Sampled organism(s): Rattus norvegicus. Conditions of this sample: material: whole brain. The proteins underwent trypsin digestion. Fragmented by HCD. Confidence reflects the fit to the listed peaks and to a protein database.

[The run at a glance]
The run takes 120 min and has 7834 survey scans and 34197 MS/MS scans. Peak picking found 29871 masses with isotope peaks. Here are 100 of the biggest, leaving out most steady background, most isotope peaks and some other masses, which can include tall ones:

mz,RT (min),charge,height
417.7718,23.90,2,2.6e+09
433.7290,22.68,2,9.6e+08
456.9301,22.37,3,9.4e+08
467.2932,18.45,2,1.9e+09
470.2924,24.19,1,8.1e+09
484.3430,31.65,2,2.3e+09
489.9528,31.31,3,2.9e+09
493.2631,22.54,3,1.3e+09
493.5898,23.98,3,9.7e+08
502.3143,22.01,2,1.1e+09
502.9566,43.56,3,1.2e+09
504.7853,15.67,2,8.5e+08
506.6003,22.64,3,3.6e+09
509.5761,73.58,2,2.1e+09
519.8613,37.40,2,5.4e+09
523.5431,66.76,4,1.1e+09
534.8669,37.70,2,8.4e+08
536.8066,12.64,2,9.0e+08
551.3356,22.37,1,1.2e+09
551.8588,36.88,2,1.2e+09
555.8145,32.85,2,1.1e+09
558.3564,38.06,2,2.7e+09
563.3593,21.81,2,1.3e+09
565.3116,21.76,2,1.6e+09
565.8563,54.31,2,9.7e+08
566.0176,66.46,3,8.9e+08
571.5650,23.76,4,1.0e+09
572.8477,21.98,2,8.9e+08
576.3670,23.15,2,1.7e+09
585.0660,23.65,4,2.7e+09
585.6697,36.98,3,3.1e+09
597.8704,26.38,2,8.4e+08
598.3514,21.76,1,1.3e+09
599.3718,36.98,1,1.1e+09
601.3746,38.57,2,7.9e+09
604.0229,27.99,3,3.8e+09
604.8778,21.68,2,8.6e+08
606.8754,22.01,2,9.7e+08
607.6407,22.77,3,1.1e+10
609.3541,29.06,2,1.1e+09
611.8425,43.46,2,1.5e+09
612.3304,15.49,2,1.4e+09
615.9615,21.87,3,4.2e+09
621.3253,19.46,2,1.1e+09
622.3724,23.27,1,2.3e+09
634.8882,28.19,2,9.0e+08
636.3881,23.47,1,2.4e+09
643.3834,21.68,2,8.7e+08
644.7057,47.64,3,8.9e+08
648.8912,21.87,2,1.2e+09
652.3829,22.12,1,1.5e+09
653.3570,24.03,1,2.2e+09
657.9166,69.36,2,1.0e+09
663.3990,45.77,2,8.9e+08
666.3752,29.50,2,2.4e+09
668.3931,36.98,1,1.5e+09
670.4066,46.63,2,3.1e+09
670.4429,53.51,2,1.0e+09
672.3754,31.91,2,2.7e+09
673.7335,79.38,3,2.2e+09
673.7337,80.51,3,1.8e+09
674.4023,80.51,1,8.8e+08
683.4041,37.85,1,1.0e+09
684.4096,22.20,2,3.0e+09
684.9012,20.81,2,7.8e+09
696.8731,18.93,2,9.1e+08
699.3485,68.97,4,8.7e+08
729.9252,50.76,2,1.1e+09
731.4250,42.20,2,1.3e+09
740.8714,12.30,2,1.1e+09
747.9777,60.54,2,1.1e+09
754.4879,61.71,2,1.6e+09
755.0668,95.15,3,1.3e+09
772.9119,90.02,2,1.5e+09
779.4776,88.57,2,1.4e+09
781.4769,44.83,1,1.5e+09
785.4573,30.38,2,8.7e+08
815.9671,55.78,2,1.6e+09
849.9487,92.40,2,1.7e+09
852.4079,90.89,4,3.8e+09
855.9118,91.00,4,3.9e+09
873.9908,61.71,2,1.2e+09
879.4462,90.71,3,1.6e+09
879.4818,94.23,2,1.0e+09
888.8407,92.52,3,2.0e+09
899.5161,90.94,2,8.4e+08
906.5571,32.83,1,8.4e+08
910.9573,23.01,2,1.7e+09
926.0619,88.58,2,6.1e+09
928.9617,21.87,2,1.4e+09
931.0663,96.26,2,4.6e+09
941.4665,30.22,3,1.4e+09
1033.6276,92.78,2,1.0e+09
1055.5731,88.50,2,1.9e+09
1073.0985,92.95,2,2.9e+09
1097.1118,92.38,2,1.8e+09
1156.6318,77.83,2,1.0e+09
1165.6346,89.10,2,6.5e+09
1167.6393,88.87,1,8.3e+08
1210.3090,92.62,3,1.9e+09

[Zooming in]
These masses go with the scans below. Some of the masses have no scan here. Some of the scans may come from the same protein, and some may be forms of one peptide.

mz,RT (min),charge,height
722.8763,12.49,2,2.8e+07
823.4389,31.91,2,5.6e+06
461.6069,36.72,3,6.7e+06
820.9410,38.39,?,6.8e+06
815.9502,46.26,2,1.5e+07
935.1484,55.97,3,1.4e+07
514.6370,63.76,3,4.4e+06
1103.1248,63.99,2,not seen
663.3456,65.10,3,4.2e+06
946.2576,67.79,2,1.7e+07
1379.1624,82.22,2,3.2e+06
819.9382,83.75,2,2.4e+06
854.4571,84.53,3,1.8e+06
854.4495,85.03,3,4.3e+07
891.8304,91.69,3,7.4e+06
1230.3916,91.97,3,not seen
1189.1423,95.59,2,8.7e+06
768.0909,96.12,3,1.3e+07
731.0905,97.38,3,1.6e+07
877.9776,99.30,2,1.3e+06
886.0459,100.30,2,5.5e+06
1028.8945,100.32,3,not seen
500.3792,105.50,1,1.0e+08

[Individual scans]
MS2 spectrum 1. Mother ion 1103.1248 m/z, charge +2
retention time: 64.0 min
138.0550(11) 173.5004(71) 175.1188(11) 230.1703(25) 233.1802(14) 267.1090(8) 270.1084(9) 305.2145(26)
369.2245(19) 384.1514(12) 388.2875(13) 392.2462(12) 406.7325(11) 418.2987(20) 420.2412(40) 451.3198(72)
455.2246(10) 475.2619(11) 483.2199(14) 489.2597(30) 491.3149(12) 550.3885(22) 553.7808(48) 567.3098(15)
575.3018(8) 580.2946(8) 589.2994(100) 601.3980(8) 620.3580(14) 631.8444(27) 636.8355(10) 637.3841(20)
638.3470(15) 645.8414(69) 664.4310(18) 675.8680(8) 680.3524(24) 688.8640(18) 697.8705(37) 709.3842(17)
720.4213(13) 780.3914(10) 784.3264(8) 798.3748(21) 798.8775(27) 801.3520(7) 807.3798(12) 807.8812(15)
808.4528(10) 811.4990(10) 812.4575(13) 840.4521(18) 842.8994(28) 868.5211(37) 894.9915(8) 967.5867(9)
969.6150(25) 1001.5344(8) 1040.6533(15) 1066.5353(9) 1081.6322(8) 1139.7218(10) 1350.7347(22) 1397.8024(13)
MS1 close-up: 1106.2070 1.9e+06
Likeliest peptide: (tmtpro)-DFAAVEEVAPAK(tmtpro)PPR
Reliability: 99%
Source protein: WD repeat-containing protein 44 (Wdr44, Q9R037)
Ions assigned:
ion	m/z
y1	175.12
cleaved tag	305.21
y3	369.22
a1	392.25
b1	420.24
b2	567.31
b3	638.35
b4	709.38
b5	808.45
y6	969.62
y7	1040.65
b7	1066.54
y8	1139.72
y10	1397.80

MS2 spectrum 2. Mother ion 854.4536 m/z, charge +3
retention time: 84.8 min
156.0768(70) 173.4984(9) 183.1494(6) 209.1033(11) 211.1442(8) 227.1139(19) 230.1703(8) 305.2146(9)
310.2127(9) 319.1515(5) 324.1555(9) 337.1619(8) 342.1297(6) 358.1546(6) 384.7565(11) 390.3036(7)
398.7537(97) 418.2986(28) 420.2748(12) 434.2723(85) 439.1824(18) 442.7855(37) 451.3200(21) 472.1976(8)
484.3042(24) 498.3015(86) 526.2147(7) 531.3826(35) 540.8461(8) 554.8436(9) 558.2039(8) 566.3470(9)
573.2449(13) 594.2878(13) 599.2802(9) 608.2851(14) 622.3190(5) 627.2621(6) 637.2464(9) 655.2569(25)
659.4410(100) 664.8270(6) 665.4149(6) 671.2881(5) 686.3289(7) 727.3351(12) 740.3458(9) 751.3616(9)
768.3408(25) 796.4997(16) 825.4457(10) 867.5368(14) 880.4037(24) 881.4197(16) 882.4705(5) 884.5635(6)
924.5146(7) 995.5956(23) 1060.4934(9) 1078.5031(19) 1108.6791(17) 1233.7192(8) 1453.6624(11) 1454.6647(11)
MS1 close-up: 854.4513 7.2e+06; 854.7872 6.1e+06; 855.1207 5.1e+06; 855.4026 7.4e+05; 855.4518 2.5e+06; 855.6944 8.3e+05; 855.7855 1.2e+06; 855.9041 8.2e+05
Likeliest peptide: (tmtpro)-GMEEEPTHLPLVVC(cam)VDK(tmtpro)
Reliability: 90%
Source protein: ATP-binding cassette sub-family A member 2 (Abca2, Q9ESR9)
Ions assigned:
ion	m/z
cleaved tag	305.21
y1	451.32
y2	566.35
b8-H2O 2+	599.28
b8 2+	608.29
b3	622.32
b9 2+	664.83
y3	665.41
b4	751.36
y4	825.45
b5	880.40
y5	924.51
b7-H2O	1060.49
b7	1078.50
y8	1233.72

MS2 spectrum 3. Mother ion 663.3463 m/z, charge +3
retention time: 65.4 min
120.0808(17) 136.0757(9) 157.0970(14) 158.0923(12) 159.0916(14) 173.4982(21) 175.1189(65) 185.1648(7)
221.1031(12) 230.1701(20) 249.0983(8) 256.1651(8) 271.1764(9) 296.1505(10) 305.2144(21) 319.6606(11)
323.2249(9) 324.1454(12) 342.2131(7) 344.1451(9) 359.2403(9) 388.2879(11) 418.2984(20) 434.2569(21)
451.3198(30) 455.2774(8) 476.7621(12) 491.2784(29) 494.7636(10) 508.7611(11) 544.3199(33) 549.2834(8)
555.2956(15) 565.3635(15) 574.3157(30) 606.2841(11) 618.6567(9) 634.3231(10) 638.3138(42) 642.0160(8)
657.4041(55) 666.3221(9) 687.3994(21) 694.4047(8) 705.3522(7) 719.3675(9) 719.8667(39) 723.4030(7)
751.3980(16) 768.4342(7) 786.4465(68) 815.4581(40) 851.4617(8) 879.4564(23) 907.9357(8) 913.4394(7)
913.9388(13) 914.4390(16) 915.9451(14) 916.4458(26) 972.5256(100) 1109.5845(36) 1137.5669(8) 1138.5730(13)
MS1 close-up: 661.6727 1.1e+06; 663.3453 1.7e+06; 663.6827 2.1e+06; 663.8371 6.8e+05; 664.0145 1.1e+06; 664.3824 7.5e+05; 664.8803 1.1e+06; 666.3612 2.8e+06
Likeliest peptide: (tmtpro)-EGM(ox)LQHWELGQALR
Reliability: 99%
Source protein: Lysosomal acid phosphatase (Acp2, P20611)
Ions assigned:
ion	m/z
y1-NH3	158.09
imm. W	159.09
y1	175.12
y2-NH3	271.18
internal HW-CO	296.15
cleaved tag	305.21
internal HW	324.15
y3-NH3	342.21
y3	359.24
b1	434.26
b2	491.28
b6 2+	508.76
y5	544.32
y9 2+	555.30
b3-CH4SO	574.32
b3	638.31
p-CH4SO 3+	642.02
y6	657.40
b8 2+	666.32
b4-CH4SO	687.40
a4	723.40
b4	751.40
y7-H2O	768.43
y7	786.45
b5-CH4SO	815.46
a5	851.46
b5	879.46
y8	972.53
y9	1109.58

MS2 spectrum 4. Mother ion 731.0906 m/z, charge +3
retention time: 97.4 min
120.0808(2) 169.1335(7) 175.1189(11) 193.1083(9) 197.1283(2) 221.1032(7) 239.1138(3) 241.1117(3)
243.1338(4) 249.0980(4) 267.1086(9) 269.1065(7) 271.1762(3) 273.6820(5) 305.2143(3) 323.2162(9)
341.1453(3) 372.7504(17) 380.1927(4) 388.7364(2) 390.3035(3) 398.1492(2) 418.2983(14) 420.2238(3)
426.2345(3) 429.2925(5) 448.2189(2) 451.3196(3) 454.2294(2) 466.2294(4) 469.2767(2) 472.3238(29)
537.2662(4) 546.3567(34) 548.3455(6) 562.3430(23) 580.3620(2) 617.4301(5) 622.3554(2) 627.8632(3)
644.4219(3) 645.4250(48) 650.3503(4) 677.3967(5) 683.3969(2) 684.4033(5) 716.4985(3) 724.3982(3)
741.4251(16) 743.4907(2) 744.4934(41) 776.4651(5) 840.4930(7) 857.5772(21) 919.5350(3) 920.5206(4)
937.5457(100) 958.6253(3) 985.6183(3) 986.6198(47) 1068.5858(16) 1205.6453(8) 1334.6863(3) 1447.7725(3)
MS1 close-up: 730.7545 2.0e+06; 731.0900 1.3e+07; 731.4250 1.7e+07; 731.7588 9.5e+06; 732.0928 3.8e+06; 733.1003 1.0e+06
Likeliest peptide: (tmtpro)-LQVVLEHMPVGPDAILR
Reliability: 99%
Source protein: Large proline-rich protein BAG6 (Bag6, Q6MG49)
Ions assigned:
ion	m/z
internal PV-CO	169.13
y1	175.12
internal PV	197.13
internal EH-CO	239.11
internal HM-CO	241.11
internal LE	243.13
internal EH-H2O	249.10
internal EH	267.11
internal HM	269.11
y2-NH3	271.18
cleaved tag	305.21
internal GPDA	341.15
internal LEH	380.19
a1	390.30
internal EHM	398.15
b1	418.30
internal PVGPD	466.23
y9 2+	469.28
y4	472.32
internal PVGPDA	537.27
b2	546.36
b7 2+	562.34
a3	617.43
b8 2+	627.86
b3	645.43
y6	684.40
a4	716.50
y7	741.43
b4	744.49
y8	840.49
b5	857.58
y9-H2O	919.54
y9-NH3	920.52
y9	937.55
a6	958.63
b6	986.62
y10	1068.59
y11	1205.65
y12	1334.69
y13	1447.77

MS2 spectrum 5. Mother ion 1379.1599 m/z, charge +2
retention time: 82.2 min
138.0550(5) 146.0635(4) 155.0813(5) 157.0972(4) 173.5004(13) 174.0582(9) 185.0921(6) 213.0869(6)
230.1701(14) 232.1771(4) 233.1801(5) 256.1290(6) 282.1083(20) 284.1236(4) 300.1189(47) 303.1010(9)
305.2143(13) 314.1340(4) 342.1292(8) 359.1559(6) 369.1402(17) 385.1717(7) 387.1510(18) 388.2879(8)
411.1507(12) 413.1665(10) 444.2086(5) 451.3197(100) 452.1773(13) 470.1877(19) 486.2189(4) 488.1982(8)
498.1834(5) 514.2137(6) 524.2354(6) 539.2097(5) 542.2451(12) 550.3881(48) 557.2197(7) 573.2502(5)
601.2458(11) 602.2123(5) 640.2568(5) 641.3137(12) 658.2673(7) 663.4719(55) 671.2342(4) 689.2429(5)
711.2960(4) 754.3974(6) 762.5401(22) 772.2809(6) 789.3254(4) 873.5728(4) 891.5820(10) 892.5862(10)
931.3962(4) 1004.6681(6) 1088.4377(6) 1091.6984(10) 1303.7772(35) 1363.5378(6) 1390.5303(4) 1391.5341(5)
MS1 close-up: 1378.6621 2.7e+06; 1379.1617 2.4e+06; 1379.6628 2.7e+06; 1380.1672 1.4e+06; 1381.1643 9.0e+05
Likeliest peptide: (ac)-MEPSDSTSTAM(ox)EEPDSLEVLVK(tmtpro)
Reliability: 99%
Source protein: Large proline-rich protein BAG6 (Bag6, Q6MG49)
Ions assigned:
ion	m/z
a1	146.06
internal PS-CO	157.10
b1	174.06
internal PS	185.09
internal PD	213.09
internal PSD-H2O	282.11
internal PSD	300.12
b2	303.10
cleaved tag	305.21
internal EPS	314.13
internal EPD	342.13
internal PSDS	387.15
y1	451.32
internal PSDST	488.20
internal PDSLE	542.25
y2	550.39
b5	602.21
internal PDSLEV	641.31
y3	663.47
b6-H2O	671.23
b6	689.24
y4	762.54
b7-H2O	772.28
y5-H2O	873.57
y5	891.58
y5 iso1	892.59
y6	1004.67
y7	1091.70
y9	1303.78
b13-CH4SO	1390.53
b13-CH4SO iso1	1391.53

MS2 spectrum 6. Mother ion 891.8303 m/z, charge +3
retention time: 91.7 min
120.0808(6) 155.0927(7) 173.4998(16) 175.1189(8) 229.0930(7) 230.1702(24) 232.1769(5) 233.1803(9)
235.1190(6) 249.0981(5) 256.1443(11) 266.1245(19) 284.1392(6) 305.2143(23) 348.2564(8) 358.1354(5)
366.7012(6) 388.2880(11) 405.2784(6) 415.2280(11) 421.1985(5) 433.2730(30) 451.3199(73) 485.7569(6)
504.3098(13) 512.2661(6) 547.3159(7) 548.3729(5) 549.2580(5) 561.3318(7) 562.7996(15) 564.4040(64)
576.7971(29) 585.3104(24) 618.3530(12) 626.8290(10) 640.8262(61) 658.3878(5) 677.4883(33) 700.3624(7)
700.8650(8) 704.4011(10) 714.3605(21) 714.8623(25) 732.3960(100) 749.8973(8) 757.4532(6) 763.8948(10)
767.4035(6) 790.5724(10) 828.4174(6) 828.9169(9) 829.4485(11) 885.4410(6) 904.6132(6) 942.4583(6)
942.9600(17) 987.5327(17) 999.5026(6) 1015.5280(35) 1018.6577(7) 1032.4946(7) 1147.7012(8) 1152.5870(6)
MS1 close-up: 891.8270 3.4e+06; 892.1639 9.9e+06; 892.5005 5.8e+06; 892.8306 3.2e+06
Likeliest peptide: (tmtpro)-QAGGNPWHQFVENNLILK(tmtpro)
Reliability: 99%
Source protein: 3-phosphoinositide-dependent protein kinase 1 (Pdpk1, O55173)
Ions assigned:
ion	m/z
imm. F	120.08
internal NN	229.09
internal PW-CO	256.14
internal HQ	266.12
internal PW	284.14
cleaved tag	305.21
internal ENN	358.14
a1	405.28
internal PWH	421.20
b1	433.27
y1	451.32
b2	504.31
internal PWHQ	549.26
b3	561.33
y2	564.40
b8 2+	576.80
b4	618.35
b9 2+	640.83
y3	677.49
a5	704.40
b10 2+	714.36
b10 2+ iso1	714.86
b5	732.40
b11 2+	763.89
y4	790.57
b12 2+	828.42
b12 2+ iso1	828.92
b6	829.45
b13 2+	885.44
y5	904.61
b14 2+	942.46
a7	987.53
b7	1015.53
y6	1018.66
y7	1147.70
b8	1152.59

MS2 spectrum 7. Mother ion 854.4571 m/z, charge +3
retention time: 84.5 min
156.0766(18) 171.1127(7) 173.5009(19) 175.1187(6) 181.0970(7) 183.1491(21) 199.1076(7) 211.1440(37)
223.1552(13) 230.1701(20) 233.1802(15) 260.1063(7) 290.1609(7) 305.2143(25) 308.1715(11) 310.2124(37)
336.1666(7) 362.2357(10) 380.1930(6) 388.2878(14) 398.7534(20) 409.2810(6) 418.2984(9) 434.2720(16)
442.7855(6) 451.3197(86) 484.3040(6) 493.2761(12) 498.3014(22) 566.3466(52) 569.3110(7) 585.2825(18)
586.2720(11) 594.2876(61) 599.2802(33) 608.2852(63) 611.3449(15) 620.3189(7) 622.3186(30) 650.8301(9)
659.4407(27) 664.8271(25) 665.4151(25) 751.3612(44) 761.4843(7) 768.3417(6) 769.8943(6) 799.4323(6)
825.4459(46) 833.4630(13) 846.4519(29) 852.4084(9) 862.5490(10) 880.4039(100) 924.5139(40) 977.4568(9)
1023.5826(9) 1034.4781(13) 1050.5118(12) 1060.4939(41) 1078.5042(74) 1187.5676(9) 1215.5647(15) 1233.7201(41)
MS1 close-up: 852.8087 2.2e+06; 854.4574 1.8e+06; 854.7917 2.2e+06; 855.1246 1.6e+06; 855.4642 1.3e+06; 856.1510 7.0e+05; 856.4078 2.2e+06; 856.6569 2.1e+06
Same precursor as scan 2 and at about the same time. Shared peaks include that scan's b8 2+, b9 2+, y1, y2, y3, y4, y5 and y8.
Likeliest peptide: (tmtpro)-GMEEEPTHLPLVVC(cam)VDK(tmtpro)
Reliability: 99%
Source protein: ATP-binding cassette sub-family A member 2 (Abca2, Q9ESR9)
Ions assigned:
ion	m/z
internal PT-CO	171.11
internal PT-H2O	181.10
internal LP-CO	183.15
internal PT	199.11
internal LP	211.14
internal VC(cam)	260.11
cleaved tag	305.21
internal PLV	310.21
internal PTH	336.17
b1	362.24
internal PLVV	409.28
y1	451.32
b2	493.28
y2	566.35
internal PLVVC(cam)	569.31
b8-H2O 2+	599.28
b8 2+	608.29
b3	622.32
b9 2+	664.83
y3	665.42
b4	751.36
b11 2+	769.89
y4	825.45
a5	852.41
b5	880.40
y5	924.51
b6	977.46
y6	1023.58
a7	1050.51
b7-H2O	1060.49
b7	1078.50
a8	1187.57
b8	1215.56
y8	1233.72

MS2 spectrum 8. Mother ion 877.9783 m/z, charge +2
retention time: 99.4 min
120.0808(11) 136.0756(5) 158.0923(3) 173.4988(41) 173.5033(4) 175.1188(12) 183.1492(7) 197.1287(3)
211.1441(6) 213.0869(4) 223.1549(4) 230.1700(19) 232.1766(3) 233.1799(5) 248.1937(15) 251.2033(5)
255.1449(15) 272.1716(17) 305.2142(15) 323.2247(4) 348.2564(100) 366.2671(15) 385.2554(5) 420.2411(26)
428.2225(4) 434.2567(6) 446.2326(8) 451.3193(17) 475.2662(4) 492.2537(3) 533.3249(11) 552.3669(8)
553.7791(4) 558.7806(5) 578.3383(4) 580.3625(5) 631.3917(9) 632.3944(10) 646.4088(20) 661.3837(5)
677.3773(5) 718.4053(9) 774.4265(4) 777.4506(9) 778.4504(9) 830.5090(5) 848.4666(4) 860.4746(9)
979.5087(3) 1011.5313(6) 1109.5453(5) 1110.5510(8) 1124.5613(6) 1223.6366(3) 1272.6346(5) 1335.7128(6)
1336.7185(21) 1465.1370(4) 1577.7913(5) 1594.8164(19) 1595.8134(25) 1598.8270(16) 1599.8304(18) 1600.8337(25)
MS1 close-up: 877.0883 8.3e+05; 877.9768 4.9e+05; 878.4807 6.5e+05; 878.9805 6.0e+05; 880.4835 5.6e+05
Likeliest peptide: (tmtpro)-DLLMMSEFVLPR
Reliability: 99%
Source protein: E3 ubiquitin-protein ligase (Ubr3, D4A7F0)
Ions assigned:
ion	m/z
imm. F	120.08
y1-NH3	158.09
y1	175.12
y2-NH3	255.14
y2	272.17
cleaved tag	305.21
y3	385.26
b1	420.24
b2	533.32
y5	631.39
b3	646.41
b4	777.45
b4 iso1	778.45
y9	1109.55
b7	1124.56
y11	1335.71

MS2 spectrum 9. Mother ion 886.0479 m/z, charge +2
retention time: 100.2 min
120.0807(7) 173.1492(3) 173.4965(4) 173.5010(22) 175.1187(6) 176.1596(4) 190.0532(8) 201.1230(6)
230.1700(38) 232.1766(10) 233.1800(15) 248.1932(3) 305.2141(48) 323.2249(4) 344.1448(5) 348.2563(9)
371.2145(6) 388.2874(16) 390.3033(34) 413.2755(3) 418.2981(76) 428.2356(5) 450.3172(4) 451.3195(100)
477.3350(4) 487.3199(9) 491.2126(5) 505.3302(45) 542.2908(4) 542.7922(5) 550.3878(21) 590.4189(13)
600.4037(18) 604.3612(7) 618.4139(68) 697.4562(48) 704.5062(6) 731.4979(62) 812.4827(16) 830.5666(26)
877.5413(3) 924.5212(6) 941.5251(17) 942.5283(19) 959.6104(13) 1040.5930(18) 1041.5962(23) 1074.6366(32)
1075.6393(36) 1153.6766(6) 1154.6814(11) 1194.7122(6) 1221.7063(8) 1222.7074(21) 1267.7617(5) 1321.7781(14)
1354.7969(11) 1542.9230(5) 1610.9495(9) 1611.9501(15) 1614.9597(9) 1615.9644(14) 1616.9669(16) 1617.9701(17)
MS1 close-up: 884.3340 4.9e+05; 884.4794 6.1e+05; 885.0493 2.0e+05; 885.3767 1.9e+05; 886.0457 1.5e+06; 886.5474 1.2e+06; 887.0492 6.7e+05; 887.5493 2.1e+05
Likeliest peptide: (tmtpro)-LSLIVEDFVK(tmtpro)
Reliability: 99%
Source protein: Glutamine amidotransferase-like class 1 domain-containing protein 1 (Gatd1, M0R4Z8)
Ions assigned:
ion	m/z
imm. F	120.08
internal SL	201.12
cleaved tag	305.21
internal VED	344.14
a1	390.30
internal SLIV	413.28
b1	418.30
y1	451.32
a2	477.34
b2-H2O	487.32
internal VEDF	491.21
b2	505.33
y2	550.39
a3	590.42
b3-H2O	600.40
b3	618.41
y3	697.46
b4	731.50
y4	812.48
b5	830.57
y5	941.53
y5 iso1	942.53
b6	959.61
y6	1040.59
y6 iso1	1041.60
b7	1074.64
b7 iso1	1075.64
y7	1153.68
b8	1221.71

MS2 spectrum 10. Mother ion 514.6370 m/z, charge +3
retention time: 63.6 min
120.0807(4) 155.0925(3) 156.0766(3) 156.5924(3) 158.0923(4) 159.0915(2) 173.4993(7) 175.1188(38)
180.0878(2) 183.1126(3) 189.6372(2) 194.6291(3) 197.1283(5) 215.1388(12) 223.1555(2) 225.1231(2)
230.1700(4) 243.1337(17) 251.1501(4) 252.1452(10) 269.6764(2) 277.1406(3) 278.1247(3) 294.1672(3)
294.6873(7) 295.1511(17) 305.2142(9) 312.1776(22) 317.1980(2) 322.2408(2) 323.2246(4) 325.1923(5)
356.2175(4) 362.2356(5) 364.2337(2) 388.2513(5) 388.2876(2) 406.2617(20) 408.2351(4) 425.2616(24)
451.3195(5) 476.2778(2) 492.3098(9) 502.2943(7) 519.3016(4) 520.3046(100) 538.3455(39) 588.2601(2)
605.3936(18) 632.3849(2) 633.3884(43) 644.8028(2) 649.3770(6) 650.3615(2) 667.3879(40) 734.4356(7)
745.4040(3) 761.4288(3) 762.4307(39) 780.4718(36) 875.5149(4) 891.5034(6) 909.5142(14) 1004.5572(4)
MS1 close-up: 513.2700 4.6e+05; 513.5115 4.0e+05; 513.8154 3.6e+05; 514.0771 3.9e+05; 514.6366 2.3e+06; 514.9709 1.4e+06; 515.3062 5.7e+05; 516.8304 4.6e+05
Likeliest peptide: (tmtpro)-TNLELELIHR
Reliability: 99%
Source protein: E3 ubiquitin-protein ligase (Ubr3, D4A7F0)
Ions assigned:
ion	m/z
y2 2+	156.59
y1-NH3	158.09
y1	175.12
internal LE-CO	215.14
internal IH-CO	223.16
internal LE-H2O	225.12
internal LE	243.13
internal IH	251.15
y4 2+	269.68
y2-H2O	294.17
y2-NH3	295.15
cleaved tag	305.21
y2	312.18
y5-H2O 2+	325.19
internal LEL	356.22
internal LIH	364.23
b1	406.26
y3-NH3	408.24
y3	425.26
a2	492.31
b2-H2O	502.29
b2	520.30
y4	538.35
a3	605.39
b3	633.39
y5-H2O	649.38
y5-NH3	650.36
y5	667.39
a4	734.44
b4-NH3	745.40
b4	762.43
y6	780.47
b5	875.51
y7-H2O	891.50
y7	909.51
b6	1004.56

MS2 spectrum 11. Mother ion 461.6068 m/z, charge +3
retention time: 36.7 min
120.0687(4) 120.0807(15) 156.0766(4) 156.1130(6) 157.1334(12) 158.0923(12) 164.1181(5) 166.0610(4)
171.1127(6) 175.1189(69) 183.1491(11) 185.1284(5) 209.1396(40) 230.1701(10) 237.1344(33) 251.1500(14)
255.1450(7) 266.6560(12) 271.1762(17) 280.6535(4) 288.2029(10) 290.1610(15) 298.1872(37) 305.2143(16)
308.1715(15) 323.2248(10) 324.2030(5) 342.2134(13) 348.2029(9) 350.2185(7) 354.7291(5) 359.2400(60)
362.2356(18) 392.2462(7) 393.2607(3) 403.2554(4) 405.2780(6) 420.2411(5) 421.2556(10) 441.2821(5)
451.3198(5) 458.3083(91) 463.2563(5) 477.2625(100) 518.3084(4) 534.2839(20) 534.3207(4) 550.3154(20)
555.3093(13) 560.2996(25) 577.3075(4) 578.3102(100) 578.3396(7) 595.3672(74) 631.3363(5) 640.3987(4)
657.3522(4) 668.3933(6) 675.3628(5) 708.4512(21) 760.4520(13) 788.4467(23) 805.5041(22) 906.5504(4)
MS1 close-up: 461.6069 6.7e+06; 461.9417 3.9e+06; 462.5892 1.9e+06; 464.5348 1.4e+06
Likeliest peptide: (tmtpro)-GDTPLHVAIR
Reliability: 99%
Source protein: Kinase D-interacting substrate of 220 kDa (Kidins220, Q9EQG6)
Ions assigned:
ion	m/z
internal AI-CO	157.13
y1-NH3	158.09
internal VA	171.11
y1	175.12
internal AI	185.13
internal HV-CO	209.14
internal HV	237.13
internal LH	251.15
y2-NH3	271.18
y2	288.20
y5 2+	298.19
cleaved tag	305.21
internal HVA	308.17
y3-NH3	342.21
internal PLH	348.20
internal LHV	350.22
y6 2+	354.73
y3	359.24
b1	362.24
y7 2+	403.26
internal LHVA	421.26
y4-NH3	441.28
y4	458.31
b6 2+	463.26
b2	477.26
internal PLHVA	518.31
a3	550.32
b3-H2O	560.30
b3	578.31
y5-NH3	578.34
y5	595.37
b4-H2O	657.35
b4	675.36
y6	708.45
a5	760.45
b5	788.45
y7	805.50
y8	906.55

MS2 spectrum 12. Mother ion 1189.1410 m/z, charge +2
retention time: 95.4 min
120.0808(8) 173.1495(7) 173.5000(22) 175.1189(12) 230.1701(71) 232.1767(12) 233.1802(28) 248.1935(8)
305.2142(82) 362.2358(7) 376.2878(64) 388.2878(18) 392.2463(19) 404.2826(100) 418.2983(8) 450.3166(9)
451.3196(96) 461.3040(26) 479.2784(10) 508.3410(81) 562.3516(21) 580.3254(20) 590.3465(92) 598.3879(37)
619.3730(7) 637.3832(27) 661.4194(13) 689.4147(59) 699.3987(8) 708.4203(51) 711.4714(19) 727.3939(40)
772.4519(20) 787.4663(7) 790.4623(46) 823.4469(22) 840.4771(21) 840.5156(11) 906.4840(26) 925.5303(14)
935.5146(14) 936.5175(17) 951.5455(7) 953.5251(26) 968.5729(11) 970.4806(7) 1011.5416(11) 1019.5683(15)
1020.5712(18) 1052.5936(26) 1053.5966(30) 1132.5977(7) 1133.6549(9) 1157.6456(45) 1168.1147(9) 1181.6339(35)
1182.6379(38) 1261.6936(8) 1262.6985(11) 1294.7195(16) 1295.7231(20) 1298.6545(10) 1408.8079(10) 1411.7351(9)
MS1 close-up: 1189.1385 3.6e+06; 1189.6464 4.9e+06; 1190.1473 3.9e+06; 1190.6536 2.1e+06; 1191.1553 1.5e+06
Likeliest peptide: (tmtpro)-VGEVTYVELLM(ox)DAEGK(tmtpro)
Reliability: 99%
Source protein: Heterogeneous nuclear ribonucleoprotein M (Hnrnpm, Q62826)
Ions assigned:
ion	m/z
cleaved tag	305.21
a1	376.29
b1	404.28
y1	451.32
b2	461.30
y2	508.34
a3	562.35
b3	590.35
y3-H2O	619.37
y3	637.38
a4	661.42
b4	689.41
y4	708.42
b5-H2O	772.45
b5	790.46
y5	823.45
y6-CH4SO	906.48
a6	925.53
b6-H2O	935.51
b6	953.53
y6	970.48
y7-CH4SO	1019.57
y7-CH4SO iso1	1020.57
b7	1052.59
b7 iso1	1053.60
b8	1181.63
b8 iso1	1182.64
y9-CH4SO	1261.69
y9-CH4SO iso1	1262.70
b9	1294.72
b9 iso1	1295.72

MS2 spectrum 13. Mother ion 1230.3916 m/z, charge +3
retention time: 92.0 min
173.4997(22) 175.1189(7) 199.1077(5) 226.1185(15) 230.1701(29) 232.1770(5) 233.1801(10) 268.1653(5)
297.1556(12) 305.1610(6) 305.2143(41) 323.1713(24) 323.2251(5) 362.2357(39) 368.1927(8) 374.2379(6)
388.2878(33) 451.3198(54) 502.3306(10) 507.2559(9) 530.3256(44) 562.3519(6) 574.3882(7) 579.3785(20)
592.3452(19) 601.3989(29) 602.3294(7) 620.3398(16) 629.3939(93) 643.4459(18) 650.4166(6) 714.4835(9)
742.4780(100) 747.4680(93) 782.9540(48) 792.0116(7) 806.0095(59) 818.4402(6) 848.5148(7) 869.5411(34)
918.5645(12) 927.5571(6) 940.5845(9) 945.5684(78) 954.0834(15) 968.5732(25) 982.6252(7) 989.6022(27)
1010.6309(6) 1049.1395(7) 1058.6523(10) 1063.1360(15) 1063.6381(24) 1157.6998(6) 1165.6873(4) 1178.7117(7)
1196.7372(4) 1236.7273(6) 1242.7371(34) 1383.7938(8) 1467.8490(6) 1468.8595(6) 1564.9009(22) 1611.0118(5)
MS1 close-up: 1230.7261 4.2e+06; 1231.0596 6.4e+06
Likeliest peptide: (tmtpro)-GPAVLPEPLK(tmtpro)PQAAFPPQPSLPTPAQK(tmtpro)
Reliability: 99%
Source protein: Synaptojanin-1 (Synj1, Q62910)
Ions assigned:
ion	m/z
internal PT	199.11
internal PQ	226.12
internal PAV	268.17
internal PQA	297.16
cleaved tag	305.21
internal PPQ	323.17
b1	362.24
internal PQAA	368.19
y4 2+	374.24
y1	451.32
a3	502.33
internal PPQPS	507.26
b3	530.33
y2-NH3	562.35
y2	579.38
a4	601.40
internal PPQPSL	620.34
b4	629.39
internal PLK(tmtpro)	643.45
y3	650.42
a5	714.48
b5	742.48
y4	747.47
y12 2+	782.95
b10 2+	806.01
y5	848.51
internal PEPLK(tmtpro)	869.54
b12 2+	918.56
y6-H2O	927.56
a7	940.58
y6	945.57
b13 2+	954.08
b7	968.57
b14 2+	989.60
y7	1058.65
b15 2+	1063.14
b15 2+ iso1	1063.64
b9	1178.71
y9	1242.74
y11	1467.85
y11 iso1	1468.86
y12	1564.90
b10	1611.01

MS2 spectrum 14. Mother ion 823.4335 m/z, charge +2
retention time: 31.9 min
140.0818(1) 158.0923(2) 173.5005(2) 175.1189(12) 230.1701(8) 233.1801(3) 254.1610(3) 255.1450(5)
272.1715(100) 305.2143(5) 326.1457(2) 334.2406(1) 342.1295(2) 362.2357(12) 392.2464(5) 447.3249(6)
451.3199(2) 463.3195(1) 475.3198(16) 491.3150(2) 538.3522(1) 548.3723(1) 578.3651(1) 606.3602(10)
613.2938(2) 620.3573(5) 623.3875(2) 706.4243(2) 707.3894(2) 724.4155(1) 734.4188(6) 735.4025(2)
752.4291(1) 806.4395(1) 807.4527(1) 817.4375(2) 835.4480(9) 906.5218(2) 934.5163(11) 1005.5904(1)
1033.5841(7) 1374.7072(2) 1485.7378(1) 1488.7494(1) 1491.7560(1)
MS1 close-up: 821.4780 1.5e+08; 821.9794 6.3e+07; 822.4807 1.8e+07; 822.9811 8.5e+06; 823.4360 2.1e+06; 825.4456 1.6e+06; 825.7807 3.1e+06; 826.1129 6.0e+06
Likeliest peptide: (tmtpro)-SVESQVVPEDPR
Reliability: 90%
Source protein: Kinase D-interacting substrate of 220 kDa (Kidins220, Q9EQG6)
Ions assigned:
ion	m/z
y1-NH3	158.09
y1	175.12
y2-H2O	254.16
y2-NH3	255.15
y2	272.17
cleaved tag	305.21
internal PED	342.13
b1	392.25
a2	463.32
b2	491.32
y5	613.29
b3	620.36
b4	707.39
a5	807.45
b5-H2O	817.44
b5	835.45
a6	906.52
b6	934.52
a7	1005.59
b7	1033.58
b10	1374.71

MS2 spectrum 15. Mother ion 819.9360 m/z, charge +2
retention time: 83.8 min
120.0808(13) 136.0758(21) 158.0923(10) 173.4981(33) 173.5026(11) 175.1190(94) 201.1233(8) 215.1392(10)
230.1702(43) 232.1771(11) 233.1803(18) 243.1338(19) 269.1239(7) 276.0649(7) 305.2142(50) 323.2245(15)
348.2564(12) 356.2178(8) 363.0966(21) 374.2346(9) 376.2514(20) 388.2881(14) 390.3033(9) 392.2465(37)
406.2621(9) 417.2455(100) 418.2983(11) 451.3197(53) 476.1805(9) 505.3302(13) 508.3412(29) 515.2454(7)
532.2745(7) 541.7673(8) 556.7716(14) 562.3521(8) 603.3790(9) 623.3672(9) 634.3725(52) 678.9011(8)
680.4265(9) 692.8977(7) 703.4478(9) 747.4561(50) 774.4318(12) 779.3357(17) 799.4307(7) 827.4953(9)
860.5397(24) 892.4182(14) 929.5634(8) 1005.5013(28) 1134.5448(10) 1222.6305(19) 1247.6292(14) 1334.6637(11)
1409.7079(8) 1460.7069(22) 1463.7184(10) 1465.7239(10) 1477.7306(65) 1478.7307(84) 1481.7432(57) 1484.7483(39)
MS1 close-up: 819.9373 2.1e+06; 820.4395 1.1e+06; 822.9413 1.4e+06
Likeliest peptide: (tmtpro)-SLELLSC(cam)DLER
Reliability: 99%
Source protein: RCG37902 (Lrrc8b, A6K5Q4)
Ions assigned:
ion	m/z
y1-NH3	158.09
y1	175.12
cleaved tag	305.21
internal LEL	356.22
internal SC(cam)D	363.10
b1	392.25
y3	417.25
internal LSC(cam)D	476.18
b2	505.33
y4-NH3	515.25
y4	532.27
b3	634.37
b4	747.46
y6	779.34
b5	860.54
y7	892.42
b6-H2O	929.56
y8	1005.50
y9	1134.54
b8	1222.63
y10	1247.63

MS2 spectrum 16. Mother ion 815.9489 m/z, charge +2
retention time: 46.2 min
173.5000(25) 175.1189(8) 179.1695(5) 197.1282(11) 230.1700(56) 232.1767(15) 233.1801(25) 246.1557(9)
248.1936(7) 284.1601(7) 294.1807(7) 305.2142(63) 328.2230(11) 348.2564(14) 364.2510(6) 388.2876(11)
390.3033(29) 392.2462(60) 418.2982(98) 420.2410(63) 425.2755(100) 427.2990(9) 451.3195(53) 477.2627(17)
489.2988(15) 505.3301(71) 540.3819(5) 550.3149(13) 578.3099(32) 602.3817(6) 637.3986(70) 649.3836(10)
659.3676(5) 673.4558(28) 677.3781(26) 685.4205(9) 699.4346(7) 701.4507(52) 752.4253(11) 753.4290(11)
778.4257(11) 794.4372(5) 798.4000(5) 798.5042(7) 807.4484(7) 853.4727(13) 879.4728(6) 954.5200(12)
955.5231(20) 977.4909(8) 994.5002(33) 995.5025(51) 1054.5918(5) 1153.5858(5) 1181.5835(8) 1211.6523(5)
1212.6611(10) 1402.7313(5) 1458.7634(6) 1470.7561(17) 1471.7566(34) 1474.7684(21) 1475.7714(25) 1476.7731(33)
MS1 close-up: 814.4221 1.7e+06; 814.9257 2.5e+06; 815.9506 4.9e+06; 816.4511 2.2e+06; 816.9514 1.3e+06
Likeliest peptide: (tmtpro)-DGTVTTDWK(tmtpro)
Reliability: 99%
Source protein: von Willebrand factor (Vwf, F1M957)
Ions assigned:
ion	m/z
cleaved tag	305.21
a1	392.25
b1	420.24
y1	451.32
b2	477.26
a3	550.31
b3	578.31
y2	637.40
a4	649.38
b4-H2O	659.37
b4	677.38
y3	752.43
b5	778.43
y4	853.47
b6	879.47
y5	954.52
b7	994.50
y8	1211.65

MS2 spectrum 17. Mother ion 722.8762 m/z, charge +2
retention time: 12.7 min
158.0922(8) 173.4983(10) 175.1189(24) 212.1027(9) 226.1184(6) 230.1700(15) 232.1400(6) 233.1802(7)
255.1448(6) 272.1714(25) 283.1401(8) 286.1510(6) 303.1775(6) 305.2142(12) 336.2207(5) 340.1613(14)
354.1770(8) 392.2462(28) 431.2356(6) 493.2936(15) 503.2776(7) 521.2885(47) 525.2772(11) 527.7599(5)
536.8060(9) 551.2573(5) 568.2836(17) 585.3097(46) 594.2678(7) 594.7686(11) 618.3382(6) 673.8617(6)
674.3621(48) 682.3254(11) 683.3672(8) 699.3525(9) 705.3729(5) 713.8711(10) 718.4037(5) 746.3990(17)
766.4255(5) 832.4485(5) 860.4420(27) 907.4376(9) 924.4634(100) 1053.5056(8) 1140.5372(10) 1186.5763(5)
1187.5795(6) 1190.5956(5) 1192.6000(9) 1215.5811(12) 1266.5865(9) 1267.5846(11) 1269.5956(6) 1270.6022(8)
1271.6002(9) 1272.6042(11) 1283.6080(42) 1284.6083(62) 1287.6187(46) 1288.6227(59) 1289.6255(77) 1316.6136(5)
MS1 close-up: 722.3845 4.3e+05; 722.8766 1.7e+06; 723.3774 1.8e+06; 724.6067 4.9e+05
Likeliest peptide: (tmtpro)-SEPQNPGGAAGR
Reliability: 99%
Source protein: small monomeric GTPase (Rab5b, F7F3T1)
Ions assigned:
ion	m/z
y1-NH3	158.09
y1	175.12
internal PGG	212.10
y2	232.14
internal PGGA	283.14
y3-NH3	286.15
y3	303.18
cleaved tag	305.21
internal PQN	340.16
internal PGGAA	354.18
b1	392.25
y5	431.24
a2	493.29
b2-H2O	503.28
b2	521.29
internal PQNPGG	551.26
y7-NH3	568.28
y7	585.31
b3	618.34
y8-NH3	682.33
y8	699.35
p-H2O 2+	713.87
a4	718.40
b4	746.40
a5	832.45
b5	860.44
y10-NH3	907.44
y10	924.46
y11	1053.51

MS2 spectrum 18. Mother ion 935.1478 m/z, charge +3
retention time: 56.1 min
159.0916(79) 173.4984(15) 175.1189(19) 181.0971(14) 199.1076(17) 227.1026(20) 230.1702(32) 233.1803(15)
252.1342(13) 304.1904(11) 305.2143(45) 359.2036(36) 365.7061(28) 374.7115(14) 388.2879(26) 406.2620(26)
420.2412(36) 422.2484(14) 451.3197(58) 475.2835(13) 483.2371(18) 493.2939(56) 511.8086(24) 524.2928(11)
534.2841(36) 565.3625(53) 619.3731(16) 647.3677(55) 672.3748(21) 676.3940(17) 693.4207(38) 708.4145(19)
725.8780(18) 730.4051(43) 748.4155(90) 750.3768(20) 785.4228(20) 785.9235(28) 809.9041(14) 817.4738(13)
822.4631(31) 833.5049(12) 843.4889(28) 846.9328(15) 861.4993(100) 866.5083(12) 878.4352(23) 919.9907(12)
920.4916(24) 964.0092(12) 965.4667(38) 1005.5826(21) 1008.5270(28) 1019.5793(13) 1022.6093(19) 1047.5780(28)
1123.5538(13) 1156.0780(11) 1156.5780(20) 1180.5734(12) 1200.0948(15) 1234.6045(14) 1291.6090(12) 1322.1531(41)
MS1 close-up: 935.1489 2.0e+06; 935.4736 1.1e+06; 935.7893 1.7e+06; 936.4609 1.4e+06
Likeliest peptide: (tmtpro)-TSPC(cam)QSPTAPEYSAPSLPIRPSR
Reliability: 90%
Source protein: Synaptojanin-1 (Synj1, Q62910)
Ions assigned:
ion	m/z
y1	175.12
cleaved tag	305.21
y3	359.20
b1	406.26
b2-H2O	475.28
b2	493.29
y9 2+	511.81
y12 2+	672.37
y6-NH3	708.41
b4	750.38
y14 2+	785.42
y14 2+ iso1	785.92
b5	878.44
y17 2+	919.99
y17 2+ iso1	920.49
b6	965.47
y9-NH3	1005.58
y9	1022.61
y21 2+	1156.08
y21 2+ iso1	1156.58
b9	1234.60

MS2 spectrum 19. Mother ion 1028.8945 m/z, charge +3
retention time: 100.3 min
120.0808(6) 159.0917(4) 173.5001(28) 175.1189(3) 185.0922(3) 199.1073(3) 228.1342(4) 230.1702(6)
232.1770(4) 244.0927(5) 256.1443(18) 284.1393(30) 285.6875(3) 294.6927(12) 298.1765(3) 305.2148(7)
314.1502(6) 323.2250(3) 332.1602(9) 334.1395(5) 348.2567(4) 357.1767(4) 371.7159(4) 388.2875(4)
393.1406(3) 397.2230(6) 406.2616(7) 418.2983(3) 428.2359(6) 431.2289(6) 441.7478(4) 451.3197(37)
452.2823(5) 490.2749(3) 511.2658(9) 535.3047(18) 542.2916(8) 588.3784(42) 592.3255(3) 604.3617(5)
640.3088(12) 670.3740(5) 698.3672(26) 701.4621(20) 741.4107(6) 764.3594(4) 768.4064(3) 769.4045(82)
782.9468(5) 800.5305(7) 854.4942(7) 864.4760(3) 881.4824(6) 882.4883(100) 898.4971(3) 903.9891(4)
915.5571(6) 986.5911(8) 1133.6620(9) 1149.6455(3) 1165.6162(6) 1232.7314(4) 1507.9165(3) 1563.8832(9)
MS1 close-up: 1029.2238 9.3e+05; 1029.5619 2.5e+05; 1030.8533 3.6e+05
Likeliest peptide: (tmtpro)-TEYAIPWLNEPSFVFADVIHK(tmtpro)
Reliability: 99%
Source protein: Semaphorin-4D (Sema4d, A0A8I6G5Q1)
Ions assigned:
ion	m/z
imm. F	120.08
imm. W	159.09
internal PS	185.09
internal LN	228.13
internal NE	244.09
internal PW-CO	256.14
internal PW	284.14
y2 2+	294.69
cleaved tag	305.21
internal PSF-H2O	314.15
internal PSF	332.16
internal FAD	334.14
internal LNE	357.18
internal IPW	397.22
b1	406.26
internal PSFV	431.23
y1	451.32
internal PWLN	511.27
b2	535.30
y2	588.38
internal PWLNE	640.31
a3	670.37
b3	698.37
y3	701.46
a4	741.41
b4	769.40
y4	800.53
a5	854.49
b5-H2O	864.48
b5	882.49
y13 2+	903.99
y5	915.56
y6	986.59
y7	1133.66
b7	1165.62
y8	1232.73
y11	1563.88

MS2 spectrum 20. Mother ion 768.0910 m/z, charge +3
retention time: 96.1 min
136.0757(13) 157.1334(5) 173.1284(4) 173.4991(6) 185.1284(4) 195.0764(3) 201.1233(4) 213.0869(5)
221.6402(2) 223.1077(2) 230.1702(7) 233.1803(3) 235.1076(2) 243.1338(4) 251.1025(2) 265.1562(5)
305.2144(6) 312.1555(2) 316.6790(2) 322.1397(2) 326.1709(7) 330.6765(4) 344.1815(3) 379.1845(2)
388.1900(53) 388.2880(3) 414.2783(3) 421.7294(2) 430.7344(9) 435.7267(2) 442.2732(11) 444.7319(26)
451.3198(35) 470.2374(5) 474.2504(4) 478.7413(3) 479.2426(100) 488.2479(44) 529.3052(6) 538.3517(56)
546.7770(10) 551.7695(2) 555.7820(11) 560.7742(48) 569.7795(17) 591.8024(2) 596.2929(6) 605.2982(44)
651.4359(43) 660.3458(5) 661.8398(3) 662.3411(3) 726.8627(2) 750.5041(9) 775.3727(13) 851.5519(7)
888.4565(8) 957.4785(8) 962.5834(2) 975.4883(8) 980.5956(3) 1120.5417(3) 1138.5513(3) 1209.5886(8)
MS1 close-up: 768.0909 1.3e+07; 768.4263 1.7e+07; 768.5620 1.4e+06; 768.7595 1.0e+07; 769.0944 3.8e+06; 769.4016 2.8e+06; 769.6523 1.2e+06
Likeliest peptide: (tmtpro)-HSMDLSYALETVLSK(tmtpro)
Reliability: 99%
Source protein: Protein AAR2 homolog (Aar2, A0A0G2K0P7)
Ions assigned:
ion	m/z
imm. Y	136.08
internal AL-CO	157.13
internal LS-CO	173.13
internal AL	185.13
internal LS	201.12
b1 2+	221.64
internal SY-CO	223.11
internal YA	235.11
internal LE	243.13
internal SY	251.10
b2 2+	265.16
cleaved tag	305.21
internal SYA	322.14
internal LET-H2O	326.17
b3 2+	330.68
internal LET	344.18
b4-H2O 2+	379.18
b4 2+	388.19
a1	414.28
b5-H2O 2+	435.73
b1	442.27
b5 2+	444.73
y1	451.32
b6-H2O 2+	479.24
b6 2+	488.25
b2	529.31
y2	538.35
b7-H2O 2+	560.77
b7 2+	569.78
b8-H2O 2+	596.29
b8 2+	605.30
y3	651.44
b3	660.35
b9 2+	661.84
b9 2+ iso1	662.34
y4	750.50
b4	775.37
y5	851.55
b5	888.46
b6-H2O	957.48
y6-H2O	962.58
b6	975.49
y6	980.60
b7-H2O	1120.54
b7	1138.55
b8	1209.59

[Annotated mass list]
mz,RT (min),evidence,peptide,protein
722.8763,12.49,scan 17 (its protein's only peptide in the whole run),(tmtpro)-SEPQNPGGAAGR,Rab5b (rests on one peptide)
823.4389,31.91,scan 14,(tmtpro)-SVESQVVPEDPR,Kidins220
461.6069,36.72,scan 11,(tmtpro)-GDTPLHVAIR,Kidins220
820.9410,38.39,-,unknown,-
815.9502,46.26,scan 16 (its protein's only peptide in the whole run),(tmtpro)-DGTVTTDWK(tmtpro),Vwf (rests on one peptide)
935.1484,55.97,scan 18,(tmtpro)-TSPC(cam)QSPTAPEYSAPSLPIRPSR,Synj1
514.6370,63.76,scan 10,(tmtpro)-TNLELELIHR,Ubr3
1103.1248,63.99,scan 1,(tmtpro)-DFAAVEEVAPAK(tmtpro)PPR,Wdr44
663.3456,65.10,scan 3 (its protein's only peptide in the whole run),(tmtpro)-EGM(ox)LQHWELGQALR,Acp2 (rests on one peptide)
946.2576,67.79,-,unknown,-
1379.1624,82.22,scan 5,(ac)-MEPSDSTSTAM(ox)EEPDSLEVLVK(tmtpro),Bag6
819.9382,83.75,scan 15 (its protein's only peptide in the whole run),(tmtpro)-SLELLSC(cam)DLER,Lrrc8b (rests on one peptide)
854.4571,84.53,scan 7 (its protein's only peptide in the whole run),(tmtpro)-GMEEEPTHLPLVVC(cam)VDK(tmtpro),Abca2 (rests on one peptide)
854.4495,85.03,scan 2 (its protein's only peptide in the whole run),(tmtpro)-GMEEEPTHLPLVVC(cam)VDK(tmtpro),Abca2 (rests on one peptide)
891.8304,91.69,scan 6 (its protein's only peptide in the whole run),(tmtpro)-QAGGNPWHQFVENNLILK(tmtpro),Pdpk1 (rests on one peptide)
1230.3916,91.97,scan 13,(tmtpro)-GPAVLPEPLK(tmtpro)PQAAFPPQPSLPTPAQK(tmtpro),Synj1
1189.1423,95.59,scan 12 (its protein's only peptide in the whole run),(tmtpro)-VGEVTYVELLM(ox)DAEGK(tmtpro),Hnrnpm (rests on one peptide)
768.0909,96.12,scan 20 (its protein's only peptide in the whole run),(tmtpro)-HSMDLSYALETVLSK(tmtpro),Aar2 (rests on one peptide)
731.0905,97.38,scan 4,(tmtpro)-LQVVLEHMPVGPDAILR,Bag6
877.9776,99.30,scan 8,(tmtpro)-DLLMMSEFVLPR,Ubr3
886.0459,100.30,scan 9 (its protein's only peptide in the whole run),(tmtpro)-LSLIVEDFVK(tmtpro),Gatd1 (rests on one peptide)
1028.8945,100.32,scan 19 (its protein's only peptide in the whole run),(tmtpro)-TEYAIPWLNEPSFVFADVIHK(tmtpro),Sema4d (rests on one peptide)
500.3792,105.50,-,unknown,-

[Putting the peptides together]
- Scans 4 and 5: 2 peptides of Large proline-rich protein BAG6 (Bag6, Q6MG49). These scans cover residues 1-22 and 936-952 of its 1146 residues.
- Scans 8 and 10: 2 peptides of E3 ubiquitin-protein ligase (Ubr3, D4A7F0). These scans cover residues 198-209 and 1454-1463 of its 1886 residues.
- Scans 11 and 14: 2 peptides of Kinase D-interacting substrate of 220 kDa (Kidins220, Q9EQG6). These scans cover residues 368-377 and 1270-1281 of its 1762 residues.
- Scans 13 and 18: 2 peptides of Synaptojanin-1 (Synj1, Q62910). These scans cover residues 1048-1070 and 1230-1256 of its 1574 residues.